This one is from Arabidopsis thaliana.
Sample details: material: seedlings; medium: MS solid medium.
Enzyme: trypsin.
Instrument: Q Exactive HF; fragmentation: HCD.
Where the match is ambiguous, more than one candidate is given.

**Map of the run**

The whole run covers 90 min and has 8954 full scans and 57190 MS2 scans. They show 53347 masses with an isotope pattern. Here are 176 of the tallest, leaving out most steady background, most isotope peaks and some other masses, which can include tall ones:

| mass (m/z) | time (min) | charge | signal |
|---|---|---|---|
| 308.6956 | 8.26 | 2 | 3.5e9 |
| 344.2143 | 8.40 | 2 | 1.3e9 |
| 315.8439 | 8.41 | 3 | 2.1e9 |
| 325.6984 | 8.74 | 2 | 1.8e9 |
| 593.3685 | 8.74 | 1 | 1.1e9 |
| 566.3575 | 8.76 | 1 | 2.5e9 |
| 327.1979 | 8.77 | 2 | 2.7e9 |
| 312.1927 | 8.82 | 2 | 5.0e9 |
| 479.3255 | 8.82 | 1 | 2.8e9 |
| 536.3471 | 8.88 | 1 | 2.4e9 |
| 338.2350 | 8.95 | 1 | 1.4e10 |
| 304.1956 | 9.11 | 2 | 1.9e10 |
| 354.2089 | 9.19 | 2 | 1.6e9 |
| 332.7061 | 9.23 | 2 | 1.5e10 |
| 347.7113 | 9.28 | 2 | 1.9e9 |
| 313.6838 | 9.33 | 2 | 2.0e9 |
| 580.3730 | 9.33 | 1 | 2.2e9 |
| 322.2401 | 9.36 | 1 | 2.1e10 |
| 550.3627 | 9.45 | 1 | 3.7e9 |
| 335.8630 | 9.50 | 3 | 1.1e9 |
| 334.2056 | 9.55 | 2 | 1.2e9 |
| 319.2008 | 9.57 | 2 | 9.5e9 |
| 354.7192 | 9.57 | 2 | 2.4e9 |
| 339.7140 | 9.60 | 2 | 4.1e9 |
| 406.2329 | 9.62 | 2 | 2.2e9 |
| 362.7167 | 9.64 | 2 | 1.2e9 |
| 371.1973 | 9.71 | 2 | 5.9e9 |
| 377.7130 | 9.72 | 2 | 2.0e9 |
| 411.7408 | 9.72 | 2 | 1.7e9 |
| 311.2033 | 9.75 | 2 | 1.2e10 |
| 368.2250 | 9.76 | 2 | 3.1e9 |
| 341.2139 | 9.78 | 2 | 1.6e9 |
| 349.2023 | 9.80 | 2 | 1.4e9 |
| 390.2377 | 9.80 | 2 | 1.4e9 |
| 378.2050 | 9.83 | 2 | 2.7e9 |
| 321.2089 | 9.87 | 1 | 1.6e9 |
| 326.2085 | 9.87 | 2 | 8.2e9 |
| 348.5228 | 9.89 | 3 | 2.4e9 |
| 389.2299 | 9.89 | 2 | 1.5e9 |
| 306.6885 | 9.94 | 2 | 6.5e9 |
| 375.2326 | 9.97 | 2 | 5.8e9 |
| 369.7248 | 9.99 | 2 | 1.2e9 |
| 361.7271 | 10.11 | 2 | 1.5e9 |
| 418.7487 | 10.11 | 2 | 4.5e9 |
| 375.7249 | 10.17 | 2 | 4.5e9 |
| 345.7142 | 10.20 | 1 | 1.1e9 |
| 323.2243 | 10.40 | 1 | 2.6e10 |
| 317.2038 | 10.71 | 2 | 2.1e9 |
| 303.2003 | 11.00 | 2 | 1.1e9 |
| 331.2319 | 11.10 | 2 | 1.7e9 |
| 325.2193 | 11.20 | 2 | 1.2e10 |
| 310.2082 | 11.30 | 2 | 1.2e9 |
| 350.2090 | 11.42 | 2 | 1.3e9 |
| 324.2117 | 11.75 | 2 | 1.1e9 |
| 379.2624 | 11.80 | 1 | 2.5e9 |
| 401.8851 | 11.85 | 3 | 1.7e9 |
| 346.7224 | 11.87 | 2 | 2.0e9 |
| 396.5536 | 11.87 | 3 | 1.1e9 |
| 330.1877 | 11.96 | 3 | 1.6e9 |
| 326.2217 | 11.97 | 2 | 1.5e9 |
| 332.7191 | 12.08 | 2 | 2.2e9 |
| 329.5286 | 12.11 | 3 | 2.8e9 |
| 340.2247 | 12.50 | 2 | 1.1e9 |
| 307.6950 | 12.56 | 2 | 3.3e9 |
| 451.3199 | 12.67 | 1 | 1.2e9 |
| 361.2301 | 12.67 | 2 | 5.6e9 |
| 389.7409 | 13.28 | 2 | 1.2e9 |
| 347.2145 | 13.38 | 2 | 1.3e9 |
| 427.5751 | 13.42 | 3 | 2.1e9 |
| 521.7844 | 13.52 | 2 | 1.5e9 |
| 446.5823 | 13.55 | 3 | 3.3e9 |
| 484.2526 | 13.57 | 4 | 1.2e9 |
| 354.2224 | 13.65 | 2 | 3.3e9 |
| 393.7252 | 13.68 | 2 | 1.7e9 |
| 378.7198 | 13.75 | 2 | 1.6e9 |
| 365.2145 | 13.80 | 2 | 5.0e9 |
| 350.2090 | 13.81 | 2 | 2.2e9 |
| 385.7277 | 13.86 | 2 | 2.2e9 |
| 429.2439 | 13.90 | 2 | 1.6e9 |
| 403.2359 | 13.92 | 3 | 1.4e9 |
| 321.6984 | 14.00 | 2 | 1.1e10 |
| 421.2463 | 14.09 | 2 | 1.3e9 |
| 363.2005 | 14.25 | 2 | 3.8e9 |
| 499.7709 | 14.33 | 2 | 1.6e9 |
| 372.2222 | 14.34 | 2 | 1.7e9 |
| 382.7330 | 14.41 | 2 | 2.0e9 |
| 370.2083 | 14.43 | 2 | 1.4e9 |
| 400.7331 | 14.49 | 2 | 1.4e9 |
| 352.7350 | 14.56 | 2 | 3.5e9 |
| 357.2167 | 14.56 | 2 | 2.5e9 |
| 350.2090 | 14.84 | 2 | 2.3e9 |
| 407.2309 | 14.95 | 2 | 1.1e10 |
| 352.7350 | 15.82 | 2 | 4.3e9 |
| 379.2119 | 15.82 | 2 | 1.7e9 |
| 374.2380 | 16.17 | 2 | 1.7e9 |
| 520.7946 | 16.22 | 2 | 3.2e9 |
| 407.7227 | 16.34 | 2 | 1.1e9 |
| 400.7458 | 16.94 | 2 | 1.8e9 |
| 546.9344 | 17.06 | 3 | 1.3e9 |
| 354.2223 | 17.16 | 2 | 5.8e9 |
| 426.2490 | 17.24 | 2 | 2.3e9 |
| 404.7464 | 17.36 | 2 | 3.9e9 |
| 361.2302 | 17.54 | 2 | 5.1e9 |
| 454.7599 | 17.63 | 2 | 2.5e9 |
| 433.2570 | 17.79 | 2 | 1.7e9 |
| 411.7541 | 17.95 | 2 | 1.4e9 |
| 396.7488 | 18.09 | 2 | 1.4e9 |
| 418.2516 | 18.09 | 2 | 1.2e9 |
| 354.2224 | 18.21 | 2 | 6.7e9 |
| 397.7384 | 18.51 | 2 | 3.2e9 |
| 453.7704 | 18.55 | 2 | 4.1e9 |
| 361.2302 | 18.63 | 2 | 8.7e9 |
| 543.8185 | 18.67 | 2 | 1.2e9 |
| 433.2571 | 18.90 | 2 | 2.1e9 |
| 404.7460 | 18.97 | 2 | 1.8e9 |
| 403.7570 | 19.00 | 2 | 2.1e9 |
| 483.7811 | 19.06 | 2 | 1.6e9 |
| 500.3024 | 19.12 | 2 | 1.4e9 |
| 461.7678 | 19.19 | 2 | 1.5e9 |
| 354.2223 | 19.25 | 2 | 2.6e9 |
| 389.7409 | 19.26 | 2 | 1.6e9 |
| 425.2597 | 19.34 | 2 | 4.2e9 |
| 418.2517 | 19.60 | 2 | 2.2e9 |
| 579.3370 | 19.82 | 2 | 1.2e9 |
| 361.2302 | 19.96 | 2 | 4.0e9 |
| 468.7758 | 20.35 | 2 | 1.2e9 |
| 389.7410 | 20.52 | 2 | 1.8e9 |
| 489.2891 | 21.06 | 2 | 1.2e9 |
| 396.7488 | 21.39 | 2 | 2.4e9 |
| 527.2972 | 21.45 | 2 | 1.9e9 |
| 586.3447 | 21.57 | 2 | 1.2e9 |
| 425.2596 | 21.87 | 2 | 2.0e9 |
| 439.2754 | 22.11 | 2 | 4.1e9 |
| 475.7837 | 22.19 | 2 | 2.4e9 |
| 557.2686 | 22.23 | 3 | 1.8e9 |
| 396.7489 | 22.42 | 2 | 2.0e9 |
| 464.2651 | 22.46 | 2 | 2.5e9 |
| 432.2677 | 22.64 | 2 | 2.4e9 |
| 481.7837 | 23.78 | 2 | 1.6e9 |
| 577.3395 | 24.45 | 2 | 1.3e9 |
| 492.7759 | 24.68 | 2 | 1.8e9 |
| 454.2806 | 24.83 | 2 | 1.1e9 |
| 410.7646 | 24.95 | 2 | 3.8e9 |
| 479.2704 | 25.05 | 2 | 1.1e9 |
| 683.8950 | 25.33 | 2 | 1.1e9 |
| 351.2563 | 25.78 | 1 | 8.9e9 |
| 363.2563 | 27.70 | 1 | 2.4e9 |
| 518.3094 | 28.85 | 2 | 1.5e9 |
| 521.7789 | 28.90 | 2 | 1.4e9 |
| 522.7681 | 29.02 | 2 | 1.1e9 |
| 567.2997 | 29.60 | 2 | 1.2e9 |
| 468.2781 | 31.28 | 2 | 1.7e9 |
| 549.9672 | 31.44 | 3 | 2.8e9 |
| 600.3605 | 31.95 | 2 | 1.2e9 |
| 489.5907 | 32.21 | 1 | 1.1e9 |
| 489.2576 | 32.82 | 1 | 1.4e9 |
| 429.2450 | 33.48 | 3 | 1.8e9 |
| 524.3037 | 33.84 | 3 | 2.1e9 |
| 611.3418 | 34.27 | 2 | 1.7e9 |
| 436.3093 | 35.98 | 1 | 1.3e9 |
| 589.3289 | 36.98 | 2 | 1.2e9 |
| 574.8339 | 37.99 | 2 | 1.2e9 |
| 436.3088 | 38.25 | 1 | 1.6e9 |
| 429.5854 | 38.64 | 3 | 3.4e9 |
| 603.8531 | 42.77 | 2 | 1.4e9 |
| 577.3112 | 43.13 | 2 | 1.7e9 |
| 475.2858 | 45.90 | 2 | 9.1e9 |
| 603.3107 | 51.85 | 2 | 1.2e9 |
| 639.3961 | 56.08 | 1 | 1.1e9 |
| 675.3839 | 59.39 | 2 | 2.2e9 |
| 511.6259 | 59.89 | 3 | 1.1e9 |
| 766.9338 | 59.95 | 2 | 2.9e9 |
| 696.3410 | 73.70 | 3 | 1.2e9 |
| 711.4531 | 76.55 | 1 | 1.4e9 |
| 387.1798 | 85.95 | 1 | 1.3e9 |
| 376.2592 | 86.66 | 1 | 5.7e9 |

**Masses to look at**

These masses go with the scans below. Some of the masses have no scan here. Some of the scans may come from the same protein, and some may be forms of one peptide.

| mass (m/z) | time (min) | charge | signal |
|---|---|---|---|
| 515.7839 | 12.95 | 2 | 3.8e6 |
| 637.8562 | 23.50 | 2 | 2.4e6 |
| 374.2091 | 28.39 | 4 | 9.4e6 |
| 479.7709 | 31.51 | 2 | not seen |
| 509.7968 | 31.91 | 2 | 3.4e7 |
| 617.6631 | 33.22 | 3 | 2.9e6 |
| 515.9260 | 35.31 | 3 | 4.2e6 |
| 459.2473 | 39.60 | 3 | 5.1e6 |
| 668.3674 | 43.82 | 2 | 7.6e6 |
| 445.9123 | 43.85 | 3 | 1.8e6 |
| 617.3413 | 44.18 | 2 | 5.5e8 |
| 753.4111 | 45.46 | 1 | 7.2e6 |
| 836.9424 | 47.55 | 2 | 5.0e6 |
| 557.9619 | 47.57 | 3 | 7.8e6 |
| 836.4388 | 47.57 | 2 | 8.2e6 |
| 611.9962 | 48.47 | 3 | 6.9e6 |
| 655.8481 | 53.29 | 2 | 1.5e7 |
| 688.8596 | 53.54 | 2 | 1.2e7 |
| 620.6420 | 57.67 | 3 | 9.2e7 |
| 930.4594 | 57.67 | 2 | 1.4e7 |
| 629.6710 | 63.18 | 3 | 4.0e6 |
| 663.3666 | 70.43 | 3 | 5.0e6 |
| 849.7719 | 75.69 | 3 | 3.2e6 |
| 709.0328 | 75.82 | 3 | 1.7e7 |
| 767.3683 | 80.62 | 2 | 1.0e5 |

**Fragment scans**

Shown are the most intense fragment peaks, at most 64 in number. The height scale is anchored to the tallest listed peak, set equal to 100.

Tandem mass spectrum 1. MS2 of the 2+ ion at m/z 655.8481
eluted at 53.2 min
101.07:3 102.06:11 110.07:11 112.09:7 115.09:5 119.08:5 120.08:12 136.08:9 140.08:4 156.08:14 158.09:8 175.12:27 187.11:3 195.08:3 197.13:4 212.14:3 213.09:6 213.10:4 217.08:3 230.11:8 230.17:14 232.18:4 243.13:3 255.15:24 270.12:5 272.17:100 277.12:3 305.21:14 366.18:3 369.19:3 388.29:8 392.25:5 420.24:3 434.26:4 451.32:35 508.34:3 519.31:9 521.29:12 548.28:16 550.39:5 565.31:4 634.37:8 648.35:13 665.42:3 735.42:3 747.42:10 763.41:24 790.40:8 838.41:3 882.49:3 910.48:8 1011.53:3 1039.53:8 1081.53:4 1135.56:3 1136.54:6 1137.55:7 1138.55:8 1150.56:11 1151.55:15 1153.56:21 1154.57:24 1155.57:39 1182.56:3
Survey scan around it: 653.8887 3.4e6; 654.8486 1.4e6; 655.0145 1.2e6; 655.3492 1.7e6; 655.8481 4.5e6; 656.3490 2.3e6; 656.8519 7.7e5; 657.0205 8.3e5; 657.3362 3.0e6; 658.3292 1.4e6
Candidates, best first:
* (tmtpro)-SELEFEPR (prob. 99%)
Assigned peaks: 175.12 -> y1, 272.17 -> y2, 548.28 -> y4, 790.40 -> y6, 392.25 -> b1, 521.29 -> b2, 634.37 -> b3, 763.41 -> b4, 910.48 -> b5, 1039.53 -> b6, 158.09 -> y1-NH3, 255.15 -> y2-NH3, 735.42 -> a4, 882.49 -> a5, 1011.53 -> a6, 102.06 -> immonium E, 112.09 -> immonium R-NH3, 120.08 -> immonium F, 305.21 -> whole tag

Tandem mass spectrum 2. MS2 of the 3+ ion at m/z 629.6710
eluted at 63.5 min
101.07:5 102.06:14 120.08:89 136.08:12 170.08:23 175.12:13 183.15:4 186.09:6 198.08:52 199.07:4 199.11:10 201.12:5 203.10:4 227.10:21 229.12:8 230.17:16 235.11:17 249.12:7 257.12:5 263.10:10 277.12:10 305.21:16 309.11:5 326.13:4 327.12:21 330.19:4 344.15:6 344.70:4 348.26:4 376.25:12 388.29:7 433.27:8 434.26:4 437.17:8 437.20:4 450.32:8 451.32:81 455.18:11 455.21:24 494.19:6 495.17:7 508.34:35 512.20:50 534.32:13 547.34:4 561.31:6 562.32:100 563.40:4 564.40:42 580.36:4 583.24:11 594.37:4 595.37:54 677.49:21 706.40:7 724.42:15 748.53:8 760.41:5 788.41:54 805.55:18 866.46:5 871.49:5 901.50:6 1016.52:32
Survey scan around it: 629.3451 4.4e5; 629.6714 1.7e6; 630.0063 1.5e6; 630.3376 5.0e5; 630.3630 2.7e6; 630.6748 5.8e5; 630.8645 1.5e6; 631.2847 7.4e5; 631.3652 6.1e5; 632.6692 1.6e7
Candidates, best first:
* (tmtpro)-AGEPELDFESGK(tmtpro) (prob. 99%)
Assigned peaks: 451.32 -> y1, 508.34 -> y2, 595.37 -> y3, 724.42 -> y4, 871.49 -> y5, 376.25 -> b1, 433.27 -> b2, 562.32 -> b3, 788.41 -> b5, 901.50 -> b6, 1016.52 -> b7, 706.40 -> y4-H2O, 348.26 -> a1, 534.32 -> a3, 760.41 -> a5, 199.11 -> internal EP-CO, 201.12 -> internal LD-CO, 227.10 -> internal EP, 229.12 -> internal LD, 235.11 -> internal DF-CO, 249.12 -> internal FE-CO, 263.10 -> internal DF, 277.12 -> internal FE, 455.21 -> internal PELD, 102.06 -> immonium E, 120.08 -> immonium F, 305.21 -> whole tag

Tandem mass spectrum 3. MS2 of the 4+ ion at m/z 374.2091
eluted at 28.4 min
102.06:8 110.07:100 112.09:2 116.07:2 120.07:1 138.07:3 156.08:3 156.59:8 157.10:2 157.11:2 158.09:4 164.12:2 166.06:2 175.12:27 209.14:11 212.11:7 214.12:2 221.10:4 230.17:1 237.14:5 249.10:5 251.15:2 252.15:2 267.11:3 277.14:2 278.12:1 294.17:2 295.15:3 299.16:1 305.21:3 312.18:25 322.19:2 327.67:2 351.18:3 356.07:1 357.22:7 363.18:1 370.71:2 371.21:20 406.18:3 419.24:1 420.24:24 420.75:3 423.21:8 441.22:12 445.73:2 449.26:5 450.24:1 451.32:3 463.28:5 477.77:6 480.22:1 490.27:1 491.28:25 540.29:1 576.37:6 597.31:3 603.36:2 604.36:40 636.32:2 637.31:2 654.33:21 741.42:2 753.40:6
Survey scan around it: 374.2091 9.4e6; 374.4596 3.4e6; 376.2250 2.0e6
Candidates, best first:
* (tmtpro)-DALHVGGVEHR (prob. 99%)
Assigned peaks: 175.12 -> y1, 312.18 -> y2, 156.59 -> y2++, 441.22 -> y3, 540.29 -> y4, 597.31 -> y5, 299.16 -> y5++, 654.33 -> y6, 327.67 -> y6++, 753.40 -> y7, 445.73 -> y8++, 420.24 -> b1, 491.28 -> b2, 604.36 -> b3, 741.42 -> b4, 371.21 -> b4++, 420.75 -> b5++, 449.26 -> b6++, 477.77 -> b7++, 157.11 -> y1-H2O, 158.09 -> y1-NH3, 294.17 -> y2-H2O, 295.15 -> y2-NH3, 423.21 -> y3-H2O, 212.11 -> y3-H2O++, 636.32 -> y6-H2O, 637.31 -> y6-NH3, 463.28 -> a2, 576.37 -> a3, 157.10 -> internal VG, 209.14 -> internal HV-CO, 214.12 -> internal VGG, 237.14 -> internal HV, 249.10 -> internal EH-H2O, 251.15 -> internal LH, 267.11 -> internal EH, 322.19 -> internal ALH, 351.18 -> internal HVGG, 102.06 -> immonium E, 110.07 -> immonium H, 112.09 -> immonium R-NH3, 305.21 -> whole tag

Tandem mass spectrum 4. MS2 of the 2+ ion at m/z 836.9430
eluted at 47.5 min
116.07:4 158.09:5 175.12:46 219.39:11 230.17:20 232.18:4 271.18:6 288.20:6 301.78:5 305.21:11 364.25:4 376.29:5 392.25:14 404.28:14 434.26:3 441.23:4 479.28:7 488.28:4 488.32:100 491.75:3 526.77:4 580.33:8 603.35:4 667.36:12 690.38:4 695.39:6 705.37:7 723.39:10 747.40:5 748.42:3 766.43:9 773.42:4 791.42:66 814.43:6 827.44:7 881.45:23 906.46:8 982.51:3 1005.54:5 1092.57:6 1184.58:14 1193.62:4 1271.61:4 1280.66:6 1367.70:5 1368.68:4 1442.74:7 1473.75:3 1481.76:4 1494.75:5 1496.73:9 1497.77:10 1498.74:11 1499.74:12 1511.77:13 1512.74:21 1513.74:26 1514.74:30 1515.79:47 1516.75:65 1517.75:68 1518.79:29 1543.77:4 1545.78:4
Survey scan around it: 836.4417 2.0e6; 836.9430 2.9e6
Candidates, best first:
* (tmtpro)-SSTSVDTSDSLLR at M+1 (prob. 99%)
Assigned peaks: 175.12 -> y1, 288.20 -> y2, 488.32 -> y4, 603.35 -> y5, 690.38 -> y6, 791.42 -> y7, 906.46 -> y8, 392.25 -> b1, 479.28 -> b2, 580.33 -> b3, 667.36 -> b4, 766.43 -> b5, 881.45 -> b6, 982.51 -> b7, 1271.61 -> b10, 1497.77 -> b12, 158.09 -> y1-NH3, 271.18 -> y2-NH3, 773.42 -> y7-H2O, 748.42 -> b5-H2O, 364.25 -> a1, 827.44 -> precursor-H2O++, 305.21 -> whole tag

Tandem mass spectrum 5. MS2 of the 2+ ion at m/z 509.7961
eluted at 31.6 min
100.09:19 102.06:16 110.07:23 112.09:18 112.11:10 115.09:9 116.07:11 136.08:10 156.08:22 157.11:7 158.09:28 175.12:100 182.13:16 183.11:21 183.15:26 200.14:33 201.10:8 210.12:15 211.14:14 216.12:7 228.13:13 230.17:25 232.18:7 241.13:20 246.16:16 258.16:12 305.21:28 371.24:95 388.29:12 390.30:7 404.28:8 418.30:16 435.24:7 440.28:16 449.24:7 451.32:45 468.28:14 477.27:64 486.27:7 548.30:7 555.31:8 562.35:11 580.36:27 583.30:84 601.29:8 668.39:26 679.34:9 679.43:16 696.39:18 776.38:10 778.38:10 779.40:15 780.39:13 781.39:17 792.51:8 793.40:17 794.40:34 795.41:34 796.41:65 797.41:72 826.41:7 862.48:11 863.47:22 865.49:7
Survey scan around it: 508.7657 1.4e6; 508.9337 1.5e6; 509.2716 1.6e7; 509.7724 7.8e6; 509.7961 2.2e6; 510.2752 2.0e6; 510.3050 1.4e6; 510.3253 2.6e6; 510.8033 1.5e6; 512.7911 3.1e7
Candidates, best first: not identified

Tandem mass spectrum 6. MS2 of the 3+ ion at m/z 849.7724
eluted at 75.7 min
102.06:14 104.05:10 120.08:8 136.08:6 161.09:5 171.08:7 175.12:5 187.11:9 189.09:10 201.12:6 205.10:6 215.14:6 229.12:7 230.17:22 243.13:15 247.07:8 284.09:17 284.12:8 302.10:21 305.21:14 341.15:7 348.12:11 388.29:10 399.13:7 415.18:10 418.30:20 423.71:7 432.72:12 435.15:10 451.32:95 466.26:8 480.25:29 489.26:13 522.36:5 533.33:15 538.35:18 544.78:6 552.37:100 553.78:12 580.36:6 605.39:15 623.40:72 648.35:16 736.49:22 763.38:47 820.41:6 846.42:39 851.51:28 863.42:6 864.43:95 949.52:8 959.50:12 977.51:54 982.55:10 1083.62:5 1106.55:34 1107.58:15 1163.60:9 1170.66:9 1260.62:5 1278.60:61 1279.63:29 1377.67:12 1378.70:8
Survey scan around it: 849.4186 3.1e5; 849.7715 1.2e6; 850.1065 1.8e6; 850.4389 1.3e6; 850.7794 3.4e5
Candidates, best first:
* (tmtpro)-IDDDTLEGDVSTMDLATK(tmtpro) (prob. 99%)
Assigned peaks: 451.32 -> y1, 552.37 -> y2, 623.40 -> y3, 736.49 -> y4, 851.51 -> y5, 982.55 -> y6, 418.30 -> b1, 533.33 -> b2, 648.35 -> b3, 763.38 -> b4, 864.43 -> b5, 977.51 -> b6, 1106.55 -> b7, 1278.60 -> b9, 1377.67 -> b10, 605.39 -> y3-H2O, 846.42 -> b5-H2O, 959.50 -> b6-H2O, 949.52 -> a6, 161.09 -> internal ST-CO, 171.08 -> internal ST-H2O, 187.11 -> internal VS, 189.09 -> internal ST, 201.12 -> internal DL-CO, 215.14 -> internal TL, 229.12 -> internal DL, 243.13 -> internal LE, 247.07 -> internal MD, 284.09 -> internal EGD-H2O, 302.10 -> internal EGD, 348.12 -> internal TMD, 415.18 -> internal LEGD, 435.15 -> internal STMD, 102.06 -> immonium E, 104.05 -> immonium M, 305.21 -> whole tag

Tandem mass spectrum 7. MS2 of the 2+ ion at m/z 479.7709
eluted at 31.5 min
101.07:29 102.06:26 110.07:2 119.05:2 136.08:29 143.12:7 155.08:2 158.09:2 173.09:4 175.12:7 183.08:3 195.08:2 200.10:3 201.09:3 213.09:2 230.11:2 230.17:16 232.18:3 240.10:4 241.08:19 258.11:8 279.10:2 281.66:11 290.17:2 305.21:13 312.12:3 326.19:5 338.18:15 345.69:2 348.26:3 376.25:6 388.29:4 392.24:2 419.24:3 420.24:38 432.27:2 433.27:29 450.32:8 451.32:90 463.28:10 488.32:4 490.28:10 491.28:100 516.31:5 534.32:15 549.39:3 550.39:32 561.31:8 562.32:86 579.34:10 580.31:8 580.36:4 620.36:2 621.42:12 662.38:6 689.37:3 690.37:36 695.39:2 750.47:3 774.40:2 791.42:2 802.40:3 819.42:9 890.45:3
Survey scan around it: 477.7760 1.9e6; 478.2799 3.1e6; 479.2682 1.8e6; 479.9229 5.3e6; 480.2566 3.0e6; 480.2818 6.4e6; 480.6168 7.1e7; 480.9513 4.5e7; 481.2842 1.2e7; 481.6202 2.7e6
Candidates, best first: unassigned
Some peaks fit a peptide that may have been co-isolated: (tmtpro)-DAAQEAVK(tmtpro) (3+, m/z 480.62): 451.32 -> y1, 491.28 -> b2, 550.39 -> y2, 562.32 -> b3, 621.42 -> y3, 690.37 -> b4, 750.47 -> y4, 819.42 -> b5, 890.45 -> b6

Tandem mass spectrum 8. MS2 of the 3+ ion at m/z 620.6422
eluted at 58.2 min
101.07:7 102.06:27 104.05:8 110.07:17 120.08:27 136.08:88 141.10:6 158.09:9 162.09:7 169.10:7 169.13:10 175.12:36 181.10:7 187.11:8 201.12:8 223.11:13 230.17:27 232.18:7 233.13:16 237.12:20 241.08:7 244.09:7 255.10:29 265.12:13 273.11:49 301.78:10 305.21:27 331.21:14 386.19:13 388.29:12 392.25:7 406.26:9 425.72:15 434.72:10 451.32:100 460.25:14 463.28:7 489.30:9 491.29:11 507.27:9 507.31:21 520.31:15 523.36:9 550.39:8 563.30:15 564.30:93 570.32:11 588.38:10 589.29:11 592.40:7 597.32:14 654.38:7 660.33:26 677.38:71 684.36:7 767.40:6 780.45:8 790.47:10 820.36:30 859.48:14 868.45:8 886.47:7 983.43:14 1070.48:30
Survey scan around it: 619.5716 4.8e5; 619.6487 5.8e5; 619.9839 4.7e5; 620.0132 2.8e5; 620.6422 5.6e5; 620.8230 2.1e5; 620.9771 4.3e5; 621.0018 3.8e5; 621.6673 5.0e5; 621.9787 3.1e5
Candidates, best first:
* (tmtpro)-SGDLISYC(cam)AEEGVR (prob. 99%)
Assigned peaks: 175.12 -> y1, 331.21 -> y3, 460.25 -> y4, 589.29 -> y5, 660.33 -> y6, 820.36 -> y7, 983.43 -> y8, 392.25 -> b1, 564.30 -> b3, 677.38 -> b4, 790.47 -> b5, 158.09 -> y1-NH3, 859.48 -> b6-H2O, 102.06 -> immonium E, 136.08 -> immonium Y, 305.21 -> whole tag

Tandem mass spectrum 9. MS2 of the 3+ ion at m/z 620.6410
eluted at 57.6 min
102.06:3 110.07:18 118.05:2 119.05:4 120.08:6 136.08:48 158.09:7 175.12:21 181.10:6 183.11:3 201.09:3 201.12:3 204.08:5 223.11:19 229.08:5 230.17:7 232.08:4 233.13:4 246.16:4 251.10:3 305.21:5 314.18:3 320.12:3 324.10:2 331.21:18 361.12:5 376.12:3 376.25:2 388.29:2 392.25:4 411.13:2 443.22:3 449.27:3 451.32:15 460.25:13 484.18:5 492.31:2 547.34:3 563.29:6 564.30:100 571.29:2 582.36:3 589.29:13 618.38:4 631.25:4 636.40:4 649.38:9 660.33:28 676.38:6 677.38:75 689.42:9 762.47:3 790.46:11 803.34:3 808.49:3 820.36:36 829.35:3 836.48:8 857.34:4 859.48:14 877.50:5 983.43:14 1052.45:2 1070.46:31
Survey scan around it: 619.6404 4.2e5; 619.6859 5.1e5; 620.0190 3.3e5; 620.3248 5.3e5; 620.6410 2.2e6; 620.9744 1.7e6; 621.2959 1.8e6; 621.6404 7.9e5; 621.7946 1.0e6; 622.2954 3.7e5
Same precursor as scan 8. Shared peaks include scan 8's b5, y1, y3, y4, y5, y6, y7 and y8.
Candidates, best first:
* (tmtpro)-SGDLISYC(cam)AEEGVR (prob. 99%)
Assigned peaks: 175.12 -> y1, 331.21 -> y3, 460.25 -> y4, 589.29 -> y5, 660.33 -> y6, 820.36 -> y7, 983.43 -> y8, 1070.46 -> y9, 392.25 -> b1, 449.27 -> b2, 564.30 -> b3, 677.38 -> b4, 790.46 -> b5, 877.50 -> b6, 158.09 -> y1-NH3, 314.18 -> y3-NH3, 443.22 -> y4-NH3, 571.29 -> y5-H2O, 803.34 -> y7-NH3, 1052.45 -> y9-H2O, 859.48 -> b6-H2O, 649.38 -> a4, 762.47 -> a5, 183.11 -> internal IS-H2O, 201.09 -> internal AE, 201.12 -> internal IS, 204.08 -> internal C(cam)A-CO, 223.11 -> internal SY-CO, 232.08 -> internal C(cam)A, 251.10 -> internal SY, 324.10 -> internal YC(cam), 361.12 -> internal C(cam)AE, 411.13 -> internal SYC(cam), 102.06 -> immonium E, 136.08 -> immonium Y, 305.21 -> whole tag

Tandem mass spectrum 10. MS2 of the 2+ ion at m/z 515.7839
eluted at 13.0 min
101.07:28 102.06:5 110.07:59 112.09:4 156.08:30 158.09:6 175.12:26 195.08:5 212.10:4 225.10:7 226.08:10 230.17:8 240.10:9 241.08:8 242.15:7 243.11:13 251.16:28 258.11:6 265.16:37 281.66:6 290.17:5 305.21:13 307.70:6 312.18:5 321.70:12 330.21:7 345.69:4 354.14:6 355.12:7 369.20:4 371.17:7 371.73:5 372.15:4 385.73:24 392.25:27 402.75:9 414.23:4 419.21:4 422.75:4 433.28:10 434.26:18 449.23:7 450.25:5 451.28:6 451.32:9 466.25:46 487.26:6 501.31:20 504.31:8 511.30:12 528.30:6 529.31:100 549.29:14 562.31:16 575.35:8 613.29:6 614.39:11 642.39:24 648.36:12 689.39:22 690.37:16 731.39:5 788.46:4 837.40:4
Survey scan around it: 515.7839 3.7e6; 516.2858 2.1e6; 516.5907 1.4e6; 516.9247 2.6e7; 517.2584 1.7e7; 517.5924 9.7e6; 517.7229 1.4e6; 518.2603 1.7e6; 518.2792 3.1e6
Candidates, best first:
* (tmtpro)-QAANVSH (prob. 98%)
Assigned peaks: 156.08 -> y1, 243.11 -> y2, 433.28 -> b1, 504.31 -> b2, 575.35 -> b3, 689.39 -> b4, 788.46 -> b5, 225.10 -> y2-H2O, 101.07 -> immonium Q, 110.07 -> immonium H, 305.21 -> whole tag

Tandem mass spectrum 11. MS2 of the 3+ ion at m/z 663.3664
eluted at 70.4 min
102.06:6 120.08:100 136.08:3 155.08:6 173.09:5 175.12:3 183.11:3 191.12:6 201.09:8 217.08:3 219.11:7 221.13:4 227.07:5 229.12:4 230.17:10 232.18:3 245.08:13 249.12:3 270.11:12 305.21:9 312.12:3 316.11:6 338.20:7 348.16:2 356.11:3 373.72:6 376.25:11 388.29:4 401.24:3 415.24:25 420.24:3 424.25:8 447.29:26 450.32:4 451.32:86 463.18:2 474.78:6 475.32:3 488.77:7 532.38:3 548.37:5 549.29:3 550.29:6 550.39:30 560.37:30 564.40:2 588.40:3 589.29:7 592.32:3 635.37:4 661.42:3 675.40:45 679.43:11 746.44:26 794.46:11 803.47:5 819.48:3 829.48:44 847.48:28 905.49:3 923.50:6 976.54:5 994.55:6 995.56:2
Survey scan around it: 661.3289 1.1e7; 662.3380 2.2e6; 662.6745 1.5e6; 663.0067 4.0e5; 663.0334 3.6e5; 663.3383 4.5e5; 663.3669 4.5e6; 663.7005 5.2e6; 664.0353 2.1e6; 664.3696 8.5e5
Candidates, best first:
* (tmtpro)-AAIDATFAEDEVK(tmtpro) (prob. 99%)
Assigned peaks: 451.32 -> y1, 550.39 -> y2, 679.43 -> y3, 794.46 -> y4, 923.50 -> y5, 376.25 -> b1, 447.29 -> b2, 560.37 -> b3, 675.40 -> b4, 746.44 -> b5, 847.48 -> b6, 994.55 -> b7, 661.42 -> y3-H2O, 905.49 -> y5-H2O, 829.48 -> b6-H2O, 976.54 -> b7-H2O, 532.38 -> a3, 819.48 -> a6, 155.08 -> internal AT-H2O, 173.09 -> internal AT, 191.12 -> internal FA-CO, 201.09 -> internal AE, 217.08 -> internal ED-CO, 219.11 -> internal FA, 221.13 -> internal TF-CO, 227.07 -> internal ED-H2O, 229.12 -> internal ID, 245.08 -> internal ED, 249.12 -> internal TF, 316.11 -> internal AED, 348.16 -> internal FAE, 463.18 -> internal FAED, 102.06 -> immonium E, 120.08 -> immonium F, 305.21 -> whole tag

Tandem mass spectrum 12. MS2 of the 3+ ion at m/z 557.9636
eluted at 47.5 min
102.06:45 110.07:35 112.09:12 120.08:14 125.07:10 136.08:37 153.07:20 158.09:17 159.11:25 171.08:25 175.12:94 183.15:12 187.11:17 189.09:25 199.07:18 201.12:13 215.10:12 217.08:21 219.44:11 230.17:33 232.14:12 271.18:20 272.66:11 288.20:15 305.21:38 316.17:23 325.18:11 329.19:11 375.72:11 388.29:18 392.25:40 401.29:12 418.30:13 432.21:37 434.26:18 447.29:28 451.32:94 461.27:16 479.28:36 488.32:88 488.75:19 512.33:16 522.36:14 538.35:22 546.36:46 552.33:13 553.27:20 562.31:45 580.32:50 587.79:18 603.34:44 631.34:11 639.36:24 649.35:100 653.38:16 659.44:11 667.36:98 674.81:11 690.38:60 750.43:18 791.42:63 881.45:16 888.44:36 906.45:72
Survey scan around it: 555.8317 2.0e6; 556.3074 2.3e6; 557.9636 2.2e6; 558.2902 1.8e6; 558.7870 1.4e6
Candidates, best first:
* (tmtpro)-SSTSVDTSDSLLR (prob. 99%)
Assigned peaks: 175.12 -> y1, 288.20 -> y2, 401.29 -> y3, 488.32 -> y4, 603.34 -> y5, 690.38 -> y6, 791.42 -> y7, 906.45 -> y8, 392.25 -> b1, 479.28 -> b2, 580.32 -> b3, 667.36 -> b4, 881.45 -> b6, 158.09 -> y1-NH3, 271.18 -> y2-NH3, 888.44 -> y8-H2O, 461.27 -> b2-H2O, 562.31 -> b3-H2O, 649.35 -> b4-H2O, 552.33 -> a3, 639.36 -> a4, 159.11 -> internal SV-CO, 171.08 -> internal ST-H2O, 187.11 -> internal SV, 189.09 -> internal ST, 199.07 -> internal DT-H2O, 201.12 -> internal SL, 215.10 -> internal VD, 217.08 -> internal DT, 112.09 -> immonium R-NH3, 305.21 -> whole tag

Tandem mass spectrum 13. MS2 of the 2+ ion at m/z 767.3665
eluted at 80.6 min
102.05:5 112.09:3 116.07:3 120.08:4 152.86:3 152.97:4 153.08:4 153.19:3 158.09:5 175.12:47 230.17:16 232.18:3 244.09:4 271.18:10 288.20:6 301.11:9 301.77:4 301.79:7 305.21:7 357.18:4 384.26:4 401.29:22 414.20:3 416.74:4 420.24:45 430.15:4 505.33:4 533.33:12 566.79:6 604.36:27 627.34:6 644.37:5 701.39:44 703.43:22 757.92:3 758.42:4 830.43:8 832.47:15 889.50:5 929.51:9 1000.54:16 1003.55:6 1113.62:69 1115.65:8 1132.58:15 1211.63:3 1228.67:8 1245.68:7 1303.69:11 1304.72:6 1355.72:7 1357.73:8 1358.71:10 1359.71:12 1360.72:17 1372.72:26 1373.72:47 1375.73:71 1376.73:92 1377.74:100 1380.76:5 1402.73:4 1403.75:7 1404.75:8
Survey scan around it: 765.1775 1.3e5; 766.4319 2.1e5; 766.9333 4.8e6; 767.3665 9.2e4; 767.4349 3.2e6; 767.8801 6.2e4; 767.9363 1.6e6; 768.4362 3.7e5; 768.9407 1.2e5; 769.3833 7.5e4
Candidates, best first: not identified
Some peaks fit a peptide that may have been co-isolated: (tmtpro)-DLAVEGNEIIR (2+, m/z 766.93): 175.12 -> y1, 288.20 -> y2, 401.29 -> y3, 533.33 -> b2, 604.36 -> b3, 644.37 -> y5, 701.39 -> y6, 703.43 -> b4, 830.43 -> y7, 832.47 -> b5, 889.50 -> b6, 929.51 -> y8, 1000.54 -> y9, 1113.62 -> y10, 1132.58 -> b8

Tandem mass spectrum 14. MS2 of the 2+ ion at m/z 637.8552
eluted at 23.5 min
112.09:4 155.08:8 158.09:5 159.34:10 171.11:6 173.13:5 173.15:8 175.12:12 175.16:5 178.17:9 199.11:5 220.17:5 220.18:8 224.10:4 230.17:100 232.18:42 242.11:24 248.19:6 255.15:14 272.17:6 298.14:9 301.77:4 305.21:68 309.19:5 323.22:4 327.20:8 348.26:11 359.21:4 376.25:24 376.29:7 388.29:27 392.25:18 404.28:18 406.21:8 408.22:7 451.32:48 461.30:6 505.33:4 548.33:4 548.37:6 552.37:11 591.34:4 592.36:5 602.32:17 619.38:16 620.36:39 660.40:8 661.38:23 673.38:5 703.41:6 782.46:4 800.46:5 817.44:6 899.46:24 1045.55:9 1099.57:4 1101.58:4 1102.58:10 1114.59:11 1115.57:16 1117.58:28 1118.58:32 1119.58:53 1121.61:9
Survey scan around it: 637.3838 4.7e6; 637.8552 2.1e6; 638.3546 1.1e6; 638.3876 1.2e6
Candidates, best first:
* (tmtpro)-APAESGVSPR (prob. 90%)
Assigned peaks: 175.12 -> y1, 272.17 -> y2, 359.21 -> y3, 602.32 -> y6, 899.46 -> y9, 376.25 -> b1, 673.38 -> b4, 817.44 -> b6, 158.09 -> y1-NH3, 255.15 -> y2-NH3, 348.26 -> a1, 112.09 -> immonium R-NH3, 305.21 -> whole tag

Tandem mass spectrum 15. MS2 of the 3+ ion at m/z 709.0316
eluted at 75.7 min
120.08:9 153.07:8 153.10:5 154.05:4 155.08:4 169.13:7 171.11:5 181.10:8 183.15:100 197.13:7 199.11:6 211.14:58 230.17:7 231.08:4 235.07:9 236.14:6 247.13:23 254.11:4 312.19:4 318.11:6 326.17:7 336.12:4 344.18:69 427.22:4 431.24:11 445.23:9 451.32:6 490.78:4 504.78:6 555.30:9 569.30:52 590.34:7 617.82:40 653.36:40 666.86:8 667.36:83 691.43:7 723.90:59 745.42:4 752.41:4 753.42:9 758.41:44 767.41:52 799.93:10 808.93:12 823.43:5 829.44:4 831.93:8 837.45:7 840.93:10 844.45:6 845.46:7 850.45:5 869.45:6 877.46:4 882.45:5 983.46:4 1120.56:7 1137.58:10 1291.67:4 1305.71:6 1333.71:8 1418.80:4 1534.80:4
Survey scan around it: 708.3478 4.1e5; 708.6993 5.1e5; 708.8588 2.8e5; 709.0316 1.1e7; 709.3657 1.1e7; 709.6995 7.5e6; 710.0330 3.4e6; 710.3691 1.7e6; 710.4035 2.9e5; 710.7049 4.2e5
Candidates, best first:
* (tmtpro)-GIDRDFEPVLSM(ox)TPLN(deam) (prob. 98%)
Assigned peaks: 247.13 -> y2, 344.18 -> y3, 445.23 -> y4, 590.34 -> b3, 431.24 -> b5++, 504.78 -> b6++, 1137.58 -> b7, 569.30 -> b7++, 617.82 -> b8++, 1333.71 -> b9, 667.36 -> b9++, 723.90 -> b10++, 767.41 -> b11++, 840.93 -> b12++, 326.17 -> y3-H2O, 427.22 -> y4-H2O, 844.45 -> b5-NH3, 1120.56 -> b7-NH3, 758.41 -> b11-H2O++, 831.93 -> b12-H2O++, 882.45 -> b13-H2O++, 1305.71 -> a9, 169.13 -> internal PV-CO, 171.11 -> internal TP-CO, 181.10 -> internal TP-H2O, 183.15 -> internal PL-CO, 197.13 -> internal PV, 199.11 -> internal TP, 211.14 -> internal PL, 235.07 -> internal SM(ox), 312.19 -> internal TPL, 318.11 -> internal SM(ox)T-H2O, 336.12 -> internal SM(ox)T, 120.08 -> immonium F

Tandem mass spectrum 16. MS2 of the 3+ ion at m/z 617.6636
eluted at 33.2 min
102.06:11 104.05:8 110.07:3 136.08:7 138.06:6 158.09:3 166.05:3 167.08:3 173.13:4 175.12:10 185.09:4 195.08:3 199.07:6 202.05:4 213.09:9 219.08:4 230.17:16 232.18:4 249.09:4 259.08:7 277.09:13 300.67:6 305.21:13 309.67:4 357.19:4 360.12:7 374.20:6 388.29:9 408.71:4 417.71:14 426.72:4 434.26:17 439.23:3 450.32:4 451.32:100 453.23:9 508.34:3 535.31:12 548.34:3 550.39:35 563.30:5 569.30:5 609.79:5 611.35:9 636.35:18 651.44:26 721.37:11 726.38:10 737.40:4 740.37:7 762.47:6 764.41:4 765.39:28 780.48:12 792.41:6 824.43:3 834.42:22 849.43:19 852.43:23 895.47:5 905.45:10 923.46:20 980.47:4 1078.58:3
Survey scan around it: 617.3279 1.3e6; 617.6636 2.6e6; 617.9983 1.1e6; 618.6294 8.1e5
Candidates, best first:
* (tmtpro)-ETTESAM(ox)ETVK(tmtpro) at M+1 (prob. 99%)
Assigned peaks: 451.32 -> y1, 550.39 -> y2, 651.44 -> y3, 780.48 -> y4, 434.26 -> b1, 535.31 -> b2, 636.35 -> b3, 765.39 -> b4, 852.43 -> b5, 923.46 -> b6, 762.47 -> y4-H2O, 834.42 -> b5-H2O, 905.45 -> b6-H2O, 737.40 -> a4, 824.43 -> a5, 895.47 -> a6, 219.08 -> internal AM(ox), 249.09 -> internal M(ox)E-CO, 259.08 -> internal M(ox)E-H2O, 277.09 -> internal M(ox)E, 102.06 -> immonium E, 104.05 -> immonium M, 305.21 -> whole tag

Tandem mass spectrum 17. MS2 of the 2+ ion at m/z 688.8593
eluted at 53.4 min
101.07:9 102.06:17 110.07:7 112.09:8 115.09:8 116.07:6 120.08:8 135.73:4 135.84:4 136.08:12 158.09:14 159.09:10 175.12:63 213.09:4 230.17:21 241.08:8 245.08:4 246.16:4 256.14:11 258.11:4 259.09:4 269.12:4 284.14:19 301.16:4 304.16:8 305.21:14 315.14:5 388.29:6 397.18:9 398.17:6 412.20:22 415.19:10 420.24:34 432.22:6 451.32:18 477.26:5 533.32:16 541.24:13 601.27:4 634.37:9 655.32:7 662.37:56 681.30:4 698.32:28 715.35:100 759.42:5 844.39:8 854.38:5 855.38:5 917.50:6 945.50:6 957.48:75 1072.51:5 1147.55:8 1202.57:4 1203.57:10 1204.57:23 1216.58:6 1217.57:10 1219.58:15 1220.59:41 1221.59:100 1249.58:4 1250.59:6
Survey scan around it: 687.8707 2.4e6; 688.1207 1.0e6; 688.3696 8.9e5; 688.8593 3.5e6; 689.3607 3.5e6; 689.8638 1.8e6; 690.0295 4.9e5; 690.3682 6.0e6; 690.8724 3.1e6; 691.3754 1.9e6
Candidates, best first:
* (tmtpro)-DIQ(deam)PWQER (prob. 99%)
Assigned peaks: 175.12 -> y1, 304.16 -> y2, 432.22 -> y3, 715.35 -> y5, 844.39 -> y6, 957.48 -> y7, 420.24 -> b1, 533.32 -> b2, 662.37 -> b3, 759.42 -> b4, 945.50 -> b5, 158.09 -> y1-NH3, 415.19 -> y3-NH3, 601.27 -> y4-NH3, 698.32 -> y5-NH3, 634.37 -> a3, 917.50 -> a5, 256.14 -> internal PW-CO, 258.11 -> internal QE, 284.14 -> internal PW, 315.14 -> internal WQ, 412.20 -> internal PWQ, 541.24 -> internal Q(deam)PWQ, 101.07 -> immonium Q, 102.06 -> immonium E, 112.09 -> immonium R-NH3, 159.09 -> immonium W, 305.21 -> whole tag

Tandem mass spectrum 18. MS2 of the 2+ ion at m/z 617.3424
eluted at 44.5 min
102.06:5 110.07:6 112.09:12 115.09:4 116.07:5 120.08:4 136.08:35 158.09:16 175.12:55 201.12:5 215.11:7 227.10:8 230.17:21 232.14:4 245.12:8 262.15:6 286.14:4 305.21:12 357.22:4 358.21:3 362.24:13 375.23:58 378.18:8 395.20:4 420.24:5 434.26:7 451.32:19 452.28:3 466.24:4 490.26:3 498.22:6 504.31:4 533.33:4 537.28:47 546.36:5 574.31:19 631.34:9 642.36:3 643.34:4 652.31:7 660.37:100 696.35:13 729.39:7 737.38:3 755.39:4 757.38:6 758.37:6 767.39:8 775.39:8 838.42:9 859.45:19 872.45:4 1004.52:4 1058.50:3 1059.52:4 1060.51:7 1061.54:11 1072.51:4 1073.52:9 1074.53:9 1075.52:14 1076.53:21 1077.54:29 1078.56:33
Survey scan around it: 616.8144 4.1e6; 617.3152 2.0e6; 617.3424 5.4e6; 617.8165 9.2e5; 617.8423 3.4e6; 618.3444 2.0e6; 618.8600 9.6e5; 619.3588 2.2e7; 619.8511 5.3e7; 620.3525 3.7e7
Candidates, best first:
* (tmtpro)-GPN(deam)GLDLSR (prob. 99%)
Assigned peaks: 175.12 -> y1, 262.15 -> y2, 375.23 -> y3, 490.26 -> y4, 660.37 -> y6, 775.39 -> y7, 872.45 -> y8, 362.24 -> b1, 574.31 -> b3, 631.34 -> b4, 859.45 -> b6, 158.09 -> y1-NH3, 245.12 -> y2-NH3, 357.22 -> y3-H2O, 358.21 -> y3-NH3, 642.36 -> y6-H2O, 643.34 -> y6-NH3, 757.38 -> y7-H2O, 758.37 -> y7-NH3, 201.12 -> internal LS, 286.14 -> internal N(deam)GL, 498.22 -> internal PN(deam)GLD, 112.09 -> immonium R-NH3, 305.21 -> whole tag

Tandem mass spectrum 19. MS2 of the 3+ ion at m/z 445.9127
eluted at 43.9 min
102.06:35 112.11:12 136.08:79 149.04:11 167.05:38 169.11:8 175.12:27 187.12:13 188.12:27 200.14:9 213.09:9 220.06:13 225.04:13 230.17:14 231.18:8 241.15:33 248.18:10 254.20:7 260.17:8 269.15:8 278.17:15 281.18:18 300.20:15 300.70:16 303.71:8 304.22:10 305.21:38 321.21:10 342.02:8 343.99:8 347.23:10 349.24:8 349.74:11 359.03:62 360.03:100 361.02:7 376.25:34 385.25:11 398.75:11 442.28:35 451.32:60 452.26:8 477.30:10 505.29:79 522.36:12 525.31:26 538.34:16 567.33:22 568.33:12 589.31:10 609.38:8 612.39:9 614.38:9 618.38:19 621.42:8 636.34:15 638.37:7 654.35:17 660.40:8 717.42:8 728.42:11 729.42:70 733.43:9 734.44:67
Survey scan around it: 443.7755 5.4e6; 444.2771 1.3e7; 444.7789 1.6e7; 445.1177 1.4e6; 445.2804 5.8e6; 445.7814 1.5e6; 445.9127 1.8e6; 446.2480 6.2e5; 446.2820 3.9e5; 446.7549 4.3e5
Candidates, best first:
* (tmtpro)-AEIEM(ox)GPLR (prob. 99%)
Assigned peaks: 175.12 -> y1, 385.25 -> y3, 442.28 -> y4, 589.31 -> y5, 376.25 -> b1, 505.29 -> b2, 618.38 -> b3, 525.31 -> y5-CH4SO, 654.35 -> y6-CH4SO, 477.30 -> a2, 102.06 -> immonium E, 305.21 -> whole tag

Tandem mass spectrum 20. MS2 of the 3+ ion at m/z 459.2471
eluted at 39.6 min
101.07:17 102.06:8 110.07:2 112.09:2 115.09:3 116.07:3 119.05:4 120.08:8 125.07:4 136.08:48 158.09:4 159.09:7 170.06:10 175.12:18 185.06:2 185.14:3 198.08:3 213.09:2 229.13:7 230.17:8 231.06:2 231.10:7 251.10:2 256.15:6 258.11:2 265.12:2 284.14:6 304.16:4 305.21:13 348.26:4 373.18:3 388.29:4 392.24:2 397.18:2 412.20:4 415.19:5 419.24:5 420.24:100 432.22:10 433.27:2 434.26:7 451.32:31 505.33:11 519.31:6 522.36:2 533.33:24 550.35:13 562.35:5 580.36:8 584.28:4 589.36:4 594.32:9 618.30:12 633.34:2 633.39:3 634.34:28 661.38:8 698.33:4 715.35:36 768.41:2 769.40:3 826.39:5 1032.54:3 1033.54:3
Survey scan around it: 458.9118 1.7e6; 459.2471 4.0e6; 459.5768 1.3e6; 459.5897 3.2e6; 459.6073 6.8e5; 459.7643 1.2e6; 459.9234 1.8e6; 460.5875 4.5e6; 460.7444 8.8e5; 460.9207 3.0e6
Relative to scan 17, the neutral mass is about 0.98 Da lighter. Recurring here: that scan's b1, b2, y1, y2, y3 and y5. Shifted by that mass: scan 17's b3 to 661.38.
Candidates, best first:
* (tmtpro)-DIQPWQER (prob. 99%)
Assigned peaks: 175.12 -> y1, 304.16 -> y2, 432.22 -> y3, 618.30 -> y4, 715.35 -> y5, 420.24 -> b1, 533.33 -> b2, 661.38 -> b3, 158.09 -> y1-NH3, 415.19 -> y3-NH3, 698.33 -> y5-NH3, 826.39 -> y6-NH3, 392.24 -> a1, 505.33 -> a2, 633.39 -> a3, 256.15 -> internal PW-CO, 258.11 -> internal QE, 284.14 -> internal PW, 412.20 -> internal QPW, 101.07 -> immonium Q, 102.06 -> immonium E, 112.09 -> immonium R-NH3, 159.09 -> immonium W, 305.21 -> whole tag

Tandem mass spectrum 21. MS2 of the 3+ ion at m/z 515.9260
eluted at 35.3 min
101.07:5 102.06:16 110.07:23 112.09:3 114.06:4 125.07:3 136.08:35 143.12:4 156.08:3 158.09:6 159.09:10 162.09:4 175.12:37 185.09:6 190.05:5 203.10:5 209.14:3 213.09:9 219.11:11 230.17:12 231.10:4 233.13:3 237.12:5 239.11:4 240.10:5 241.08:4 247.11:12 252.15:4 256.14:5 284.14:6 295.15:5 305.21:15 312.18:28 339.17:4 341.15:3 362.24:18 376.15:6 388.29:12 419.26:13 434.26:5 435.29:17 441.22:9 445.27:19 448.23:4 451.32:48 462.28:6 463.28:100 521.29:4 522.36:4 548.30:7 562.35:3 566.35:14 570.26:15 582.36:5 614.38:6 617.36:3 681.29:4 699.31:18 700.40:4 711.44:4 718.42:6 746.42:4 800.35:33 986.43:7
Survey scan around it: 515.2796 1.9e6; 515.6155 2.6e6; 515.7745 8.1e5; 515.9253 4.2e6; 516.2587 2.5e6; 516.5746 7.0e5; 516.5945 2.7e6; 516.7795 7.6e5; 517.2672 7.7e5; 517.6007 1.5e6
Candidates, best first:
* (tmtpro)-GTPWTEEEHR (prob. 99%)
Assigned peaks: 175.12 -> y1, 312.18 -> y2, 441.22 -> y3, 570.26 -> y4, 699.31 -> y5, 800.35 -> y6, 986.43 -> y7, 362.24 -> b1, 463.28 -> b2, 746.42 -> b4, 158.09 -> y1-NH3, 295.15 -> y2-NH3, 681.29 -> y5-H2O, 341.15 -> y5-H2O++, 445.27 -> b2-H2O, 435.29 -> a2, 718.42 -> a4, 203.10 -> internal TE-CO, 213.09 -> internal TE-H2O, 231.10 -> internal TE, 256.14 -> internal PW-CO, 284.14 -> internal PW, 102.06 -> immonium E, 110.07 -> immonium H, 112.09 -> immonium R-NH3, 159.09 -> immonium W, 305.21 -> whole tag

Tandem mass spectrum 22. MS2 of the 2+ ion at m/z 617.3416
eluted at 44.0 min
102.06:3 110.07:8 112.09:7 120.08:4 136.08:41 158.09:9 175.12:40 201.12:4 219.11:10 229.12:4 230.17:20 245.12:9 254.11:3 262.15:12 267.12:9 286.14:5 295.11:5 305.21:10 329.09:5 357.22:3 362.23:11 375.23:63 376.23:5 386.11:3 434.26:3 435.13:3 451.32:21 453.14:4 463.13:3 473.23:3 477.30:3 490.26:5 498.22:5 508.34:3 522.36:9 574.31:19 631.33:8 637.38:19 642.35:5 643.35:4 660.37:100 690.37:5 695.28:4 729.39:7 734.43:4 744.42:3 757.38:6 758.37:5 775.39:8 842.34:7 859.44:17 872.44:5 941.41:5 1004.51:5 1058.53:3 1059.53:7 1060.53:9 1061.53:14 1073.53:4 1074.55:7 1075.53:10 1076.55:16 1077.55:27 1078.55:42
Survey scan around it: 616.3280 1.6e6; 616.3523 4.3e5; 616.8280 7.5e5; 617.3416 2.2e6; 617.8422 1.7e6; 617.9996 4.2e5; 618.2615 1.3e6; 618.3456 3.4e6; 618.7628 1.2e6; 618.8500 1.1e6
The same precursor as scan 18. Shared peaks include scan 18's b6, y1, y2, y3, y4, y6, y7 and y8.
Candidates, best first:
* (tmtpro)-GPN(deam)GLDLSR (prob. 99%)
Assigned peaks: 175.12 -> y1, 262.15 -> y2, 375.23 -> y3, 490.26 -> y4, 660.37 -> y6, 775.39 -> y7, 872.44 -> y8, 362.23 -> b1, 574.31 -> b3, 631.33 -> b4, 744.42 -> b5, 859.44 -> b6, 158.09 -> y1-NH3, 245.12 -> y2-NH3, 357.22 -> y3-H2O, 473.23 -> y4-NH3, 642.35 -> y6-H2O, 757.38 -> y7-H2O, 758.37 -> y7-NH3, 201.12 -> internal LS, 229.12 -> internal LD, 286.14 -> internal N(deam)GL, 498.22 -> internal PN(deam)GLD, 112.09 -> immonium R-NH3, 305.21 -> whole tag

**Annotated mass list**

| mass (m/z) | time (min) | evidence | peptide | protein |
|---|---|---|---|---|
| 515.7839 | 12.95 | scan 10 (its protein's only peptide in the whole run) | (tmtpro)-QAANVSH | NPF2.7 (rests on one peptide) |
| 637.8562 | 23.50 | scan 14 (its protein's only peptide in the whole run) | (tmtpro)-APAESGVSPR | Potassium transporter (A0A7G2EHP8) (rests on one peptide) |
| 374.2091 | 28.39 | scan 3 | (tmtpro)-DALHVGGVEHR | PSL5 |
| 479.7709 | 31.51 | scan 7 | unassigned | - |
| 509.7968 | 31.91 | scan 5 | unassigned | - |
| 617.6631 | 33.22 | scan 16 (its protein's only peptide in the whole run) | (tmtpro)-ETTESAM(ox)ETVK(tmtpro) at M+1 | MAPDA (rests on one peptide) |
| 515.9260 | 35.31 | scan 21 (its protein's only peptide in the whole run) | (tmtpro)-GTPWTEEEHR | KUA1 (rests on one peptide) |
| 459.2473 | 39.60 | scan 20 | (tmtpro)-DIQPWQER | psbC |
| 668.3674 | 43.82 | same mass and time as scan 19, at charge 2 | (tmtpro)-AEIEM(ox)GPLR | PSL5 |
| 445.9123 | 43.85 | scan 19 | (tmtpro)-AEIEM(ox)GPLR | PSL5 |
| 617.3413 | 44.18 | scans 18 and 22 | (tmtpro)-GPN(deam)GLDLSR | psbC |
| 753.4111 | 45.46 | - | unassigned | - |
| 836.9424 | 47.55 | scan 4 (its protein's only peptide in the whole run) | (tmtpro)-SSTSVDTSDSLLR at M+1 | hypothetical protein (A0A7G2FHN1) (rests on one peptide) |
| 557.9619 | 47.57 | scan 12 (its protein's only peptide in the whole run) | (tmtpro)-SSTSVDTSDSLLR | hypothetical protein (A0A7G2FHN1) (rests on one peptide) |
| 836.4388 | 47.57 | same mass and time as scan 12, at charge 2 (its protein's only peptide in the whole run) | (tmtpro)-SSTSVDTSDSLLR | hypothetical protein (A0A7G2FHN1) (rests on one peptide) |
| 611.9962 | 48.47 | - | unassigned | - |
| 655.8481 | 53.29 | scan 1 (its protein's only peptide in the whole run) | (tmtpro)-SELEFEPR | OST1B (rests on one peptide) |
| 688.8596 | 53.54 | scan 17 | (tmtpro)-DIQ(deam)PWQER | psbC |
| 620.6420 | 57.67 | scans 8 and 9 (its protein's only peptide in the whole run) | (tmtpro)-SGDLISYC(cam)AEEGVR | ALDH11A3 (rests on one peptide) |
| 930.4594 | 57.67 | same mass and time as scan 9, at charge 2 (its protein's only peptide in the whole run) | (tmtpro)-SGDLISYC(cam)AEEGVR | ALDH11A3 (rests on one peptide) |
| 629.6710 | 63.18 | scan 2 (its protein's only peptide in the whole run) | (tmtpro)-AGEPELDFESGK(tmtpro) | EBP2 (rests on one peptide) |
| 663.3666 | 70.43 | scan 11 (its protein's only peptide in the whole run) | (tmtpro)-AAIDATFAEDEVK(tmtpro) | MAPDA (rests on one peptide) |
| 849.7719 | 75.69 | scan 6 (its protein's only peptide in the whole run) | (tmtpro)-IDDDTLEGDVSTMDLATK(tmtpro) | PLP1 (rests on one peptide) |
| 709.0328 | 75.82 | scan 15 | (tmtpro)-GIDRDFEPVLSM(ox)TPLN(deam) | psbC |
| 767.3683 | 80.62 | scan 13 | unassigned | - |

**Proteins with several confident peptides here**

- Scans 3 and 19: 2 peptides of Probable glucan 1,3-alpha-glucosidase (PSL5, Q9FN05). These scans cover residues 529-539 and 882-890 of its 921 residues.
- Scans 11 and 16: 2 peptides of N6-mAMP deaminase (MAPDA, Q8LPL7). These scans cover residues 163-173 and 328-340 of its 355 residues.
- Scans 15, 17, 18, 20 and 22: 3 peptides of Photosystem II CP43 reaction center protein (psbC, P56778). These scans cover residues 371-379, 383-390 and 458-473 of its 473 residues.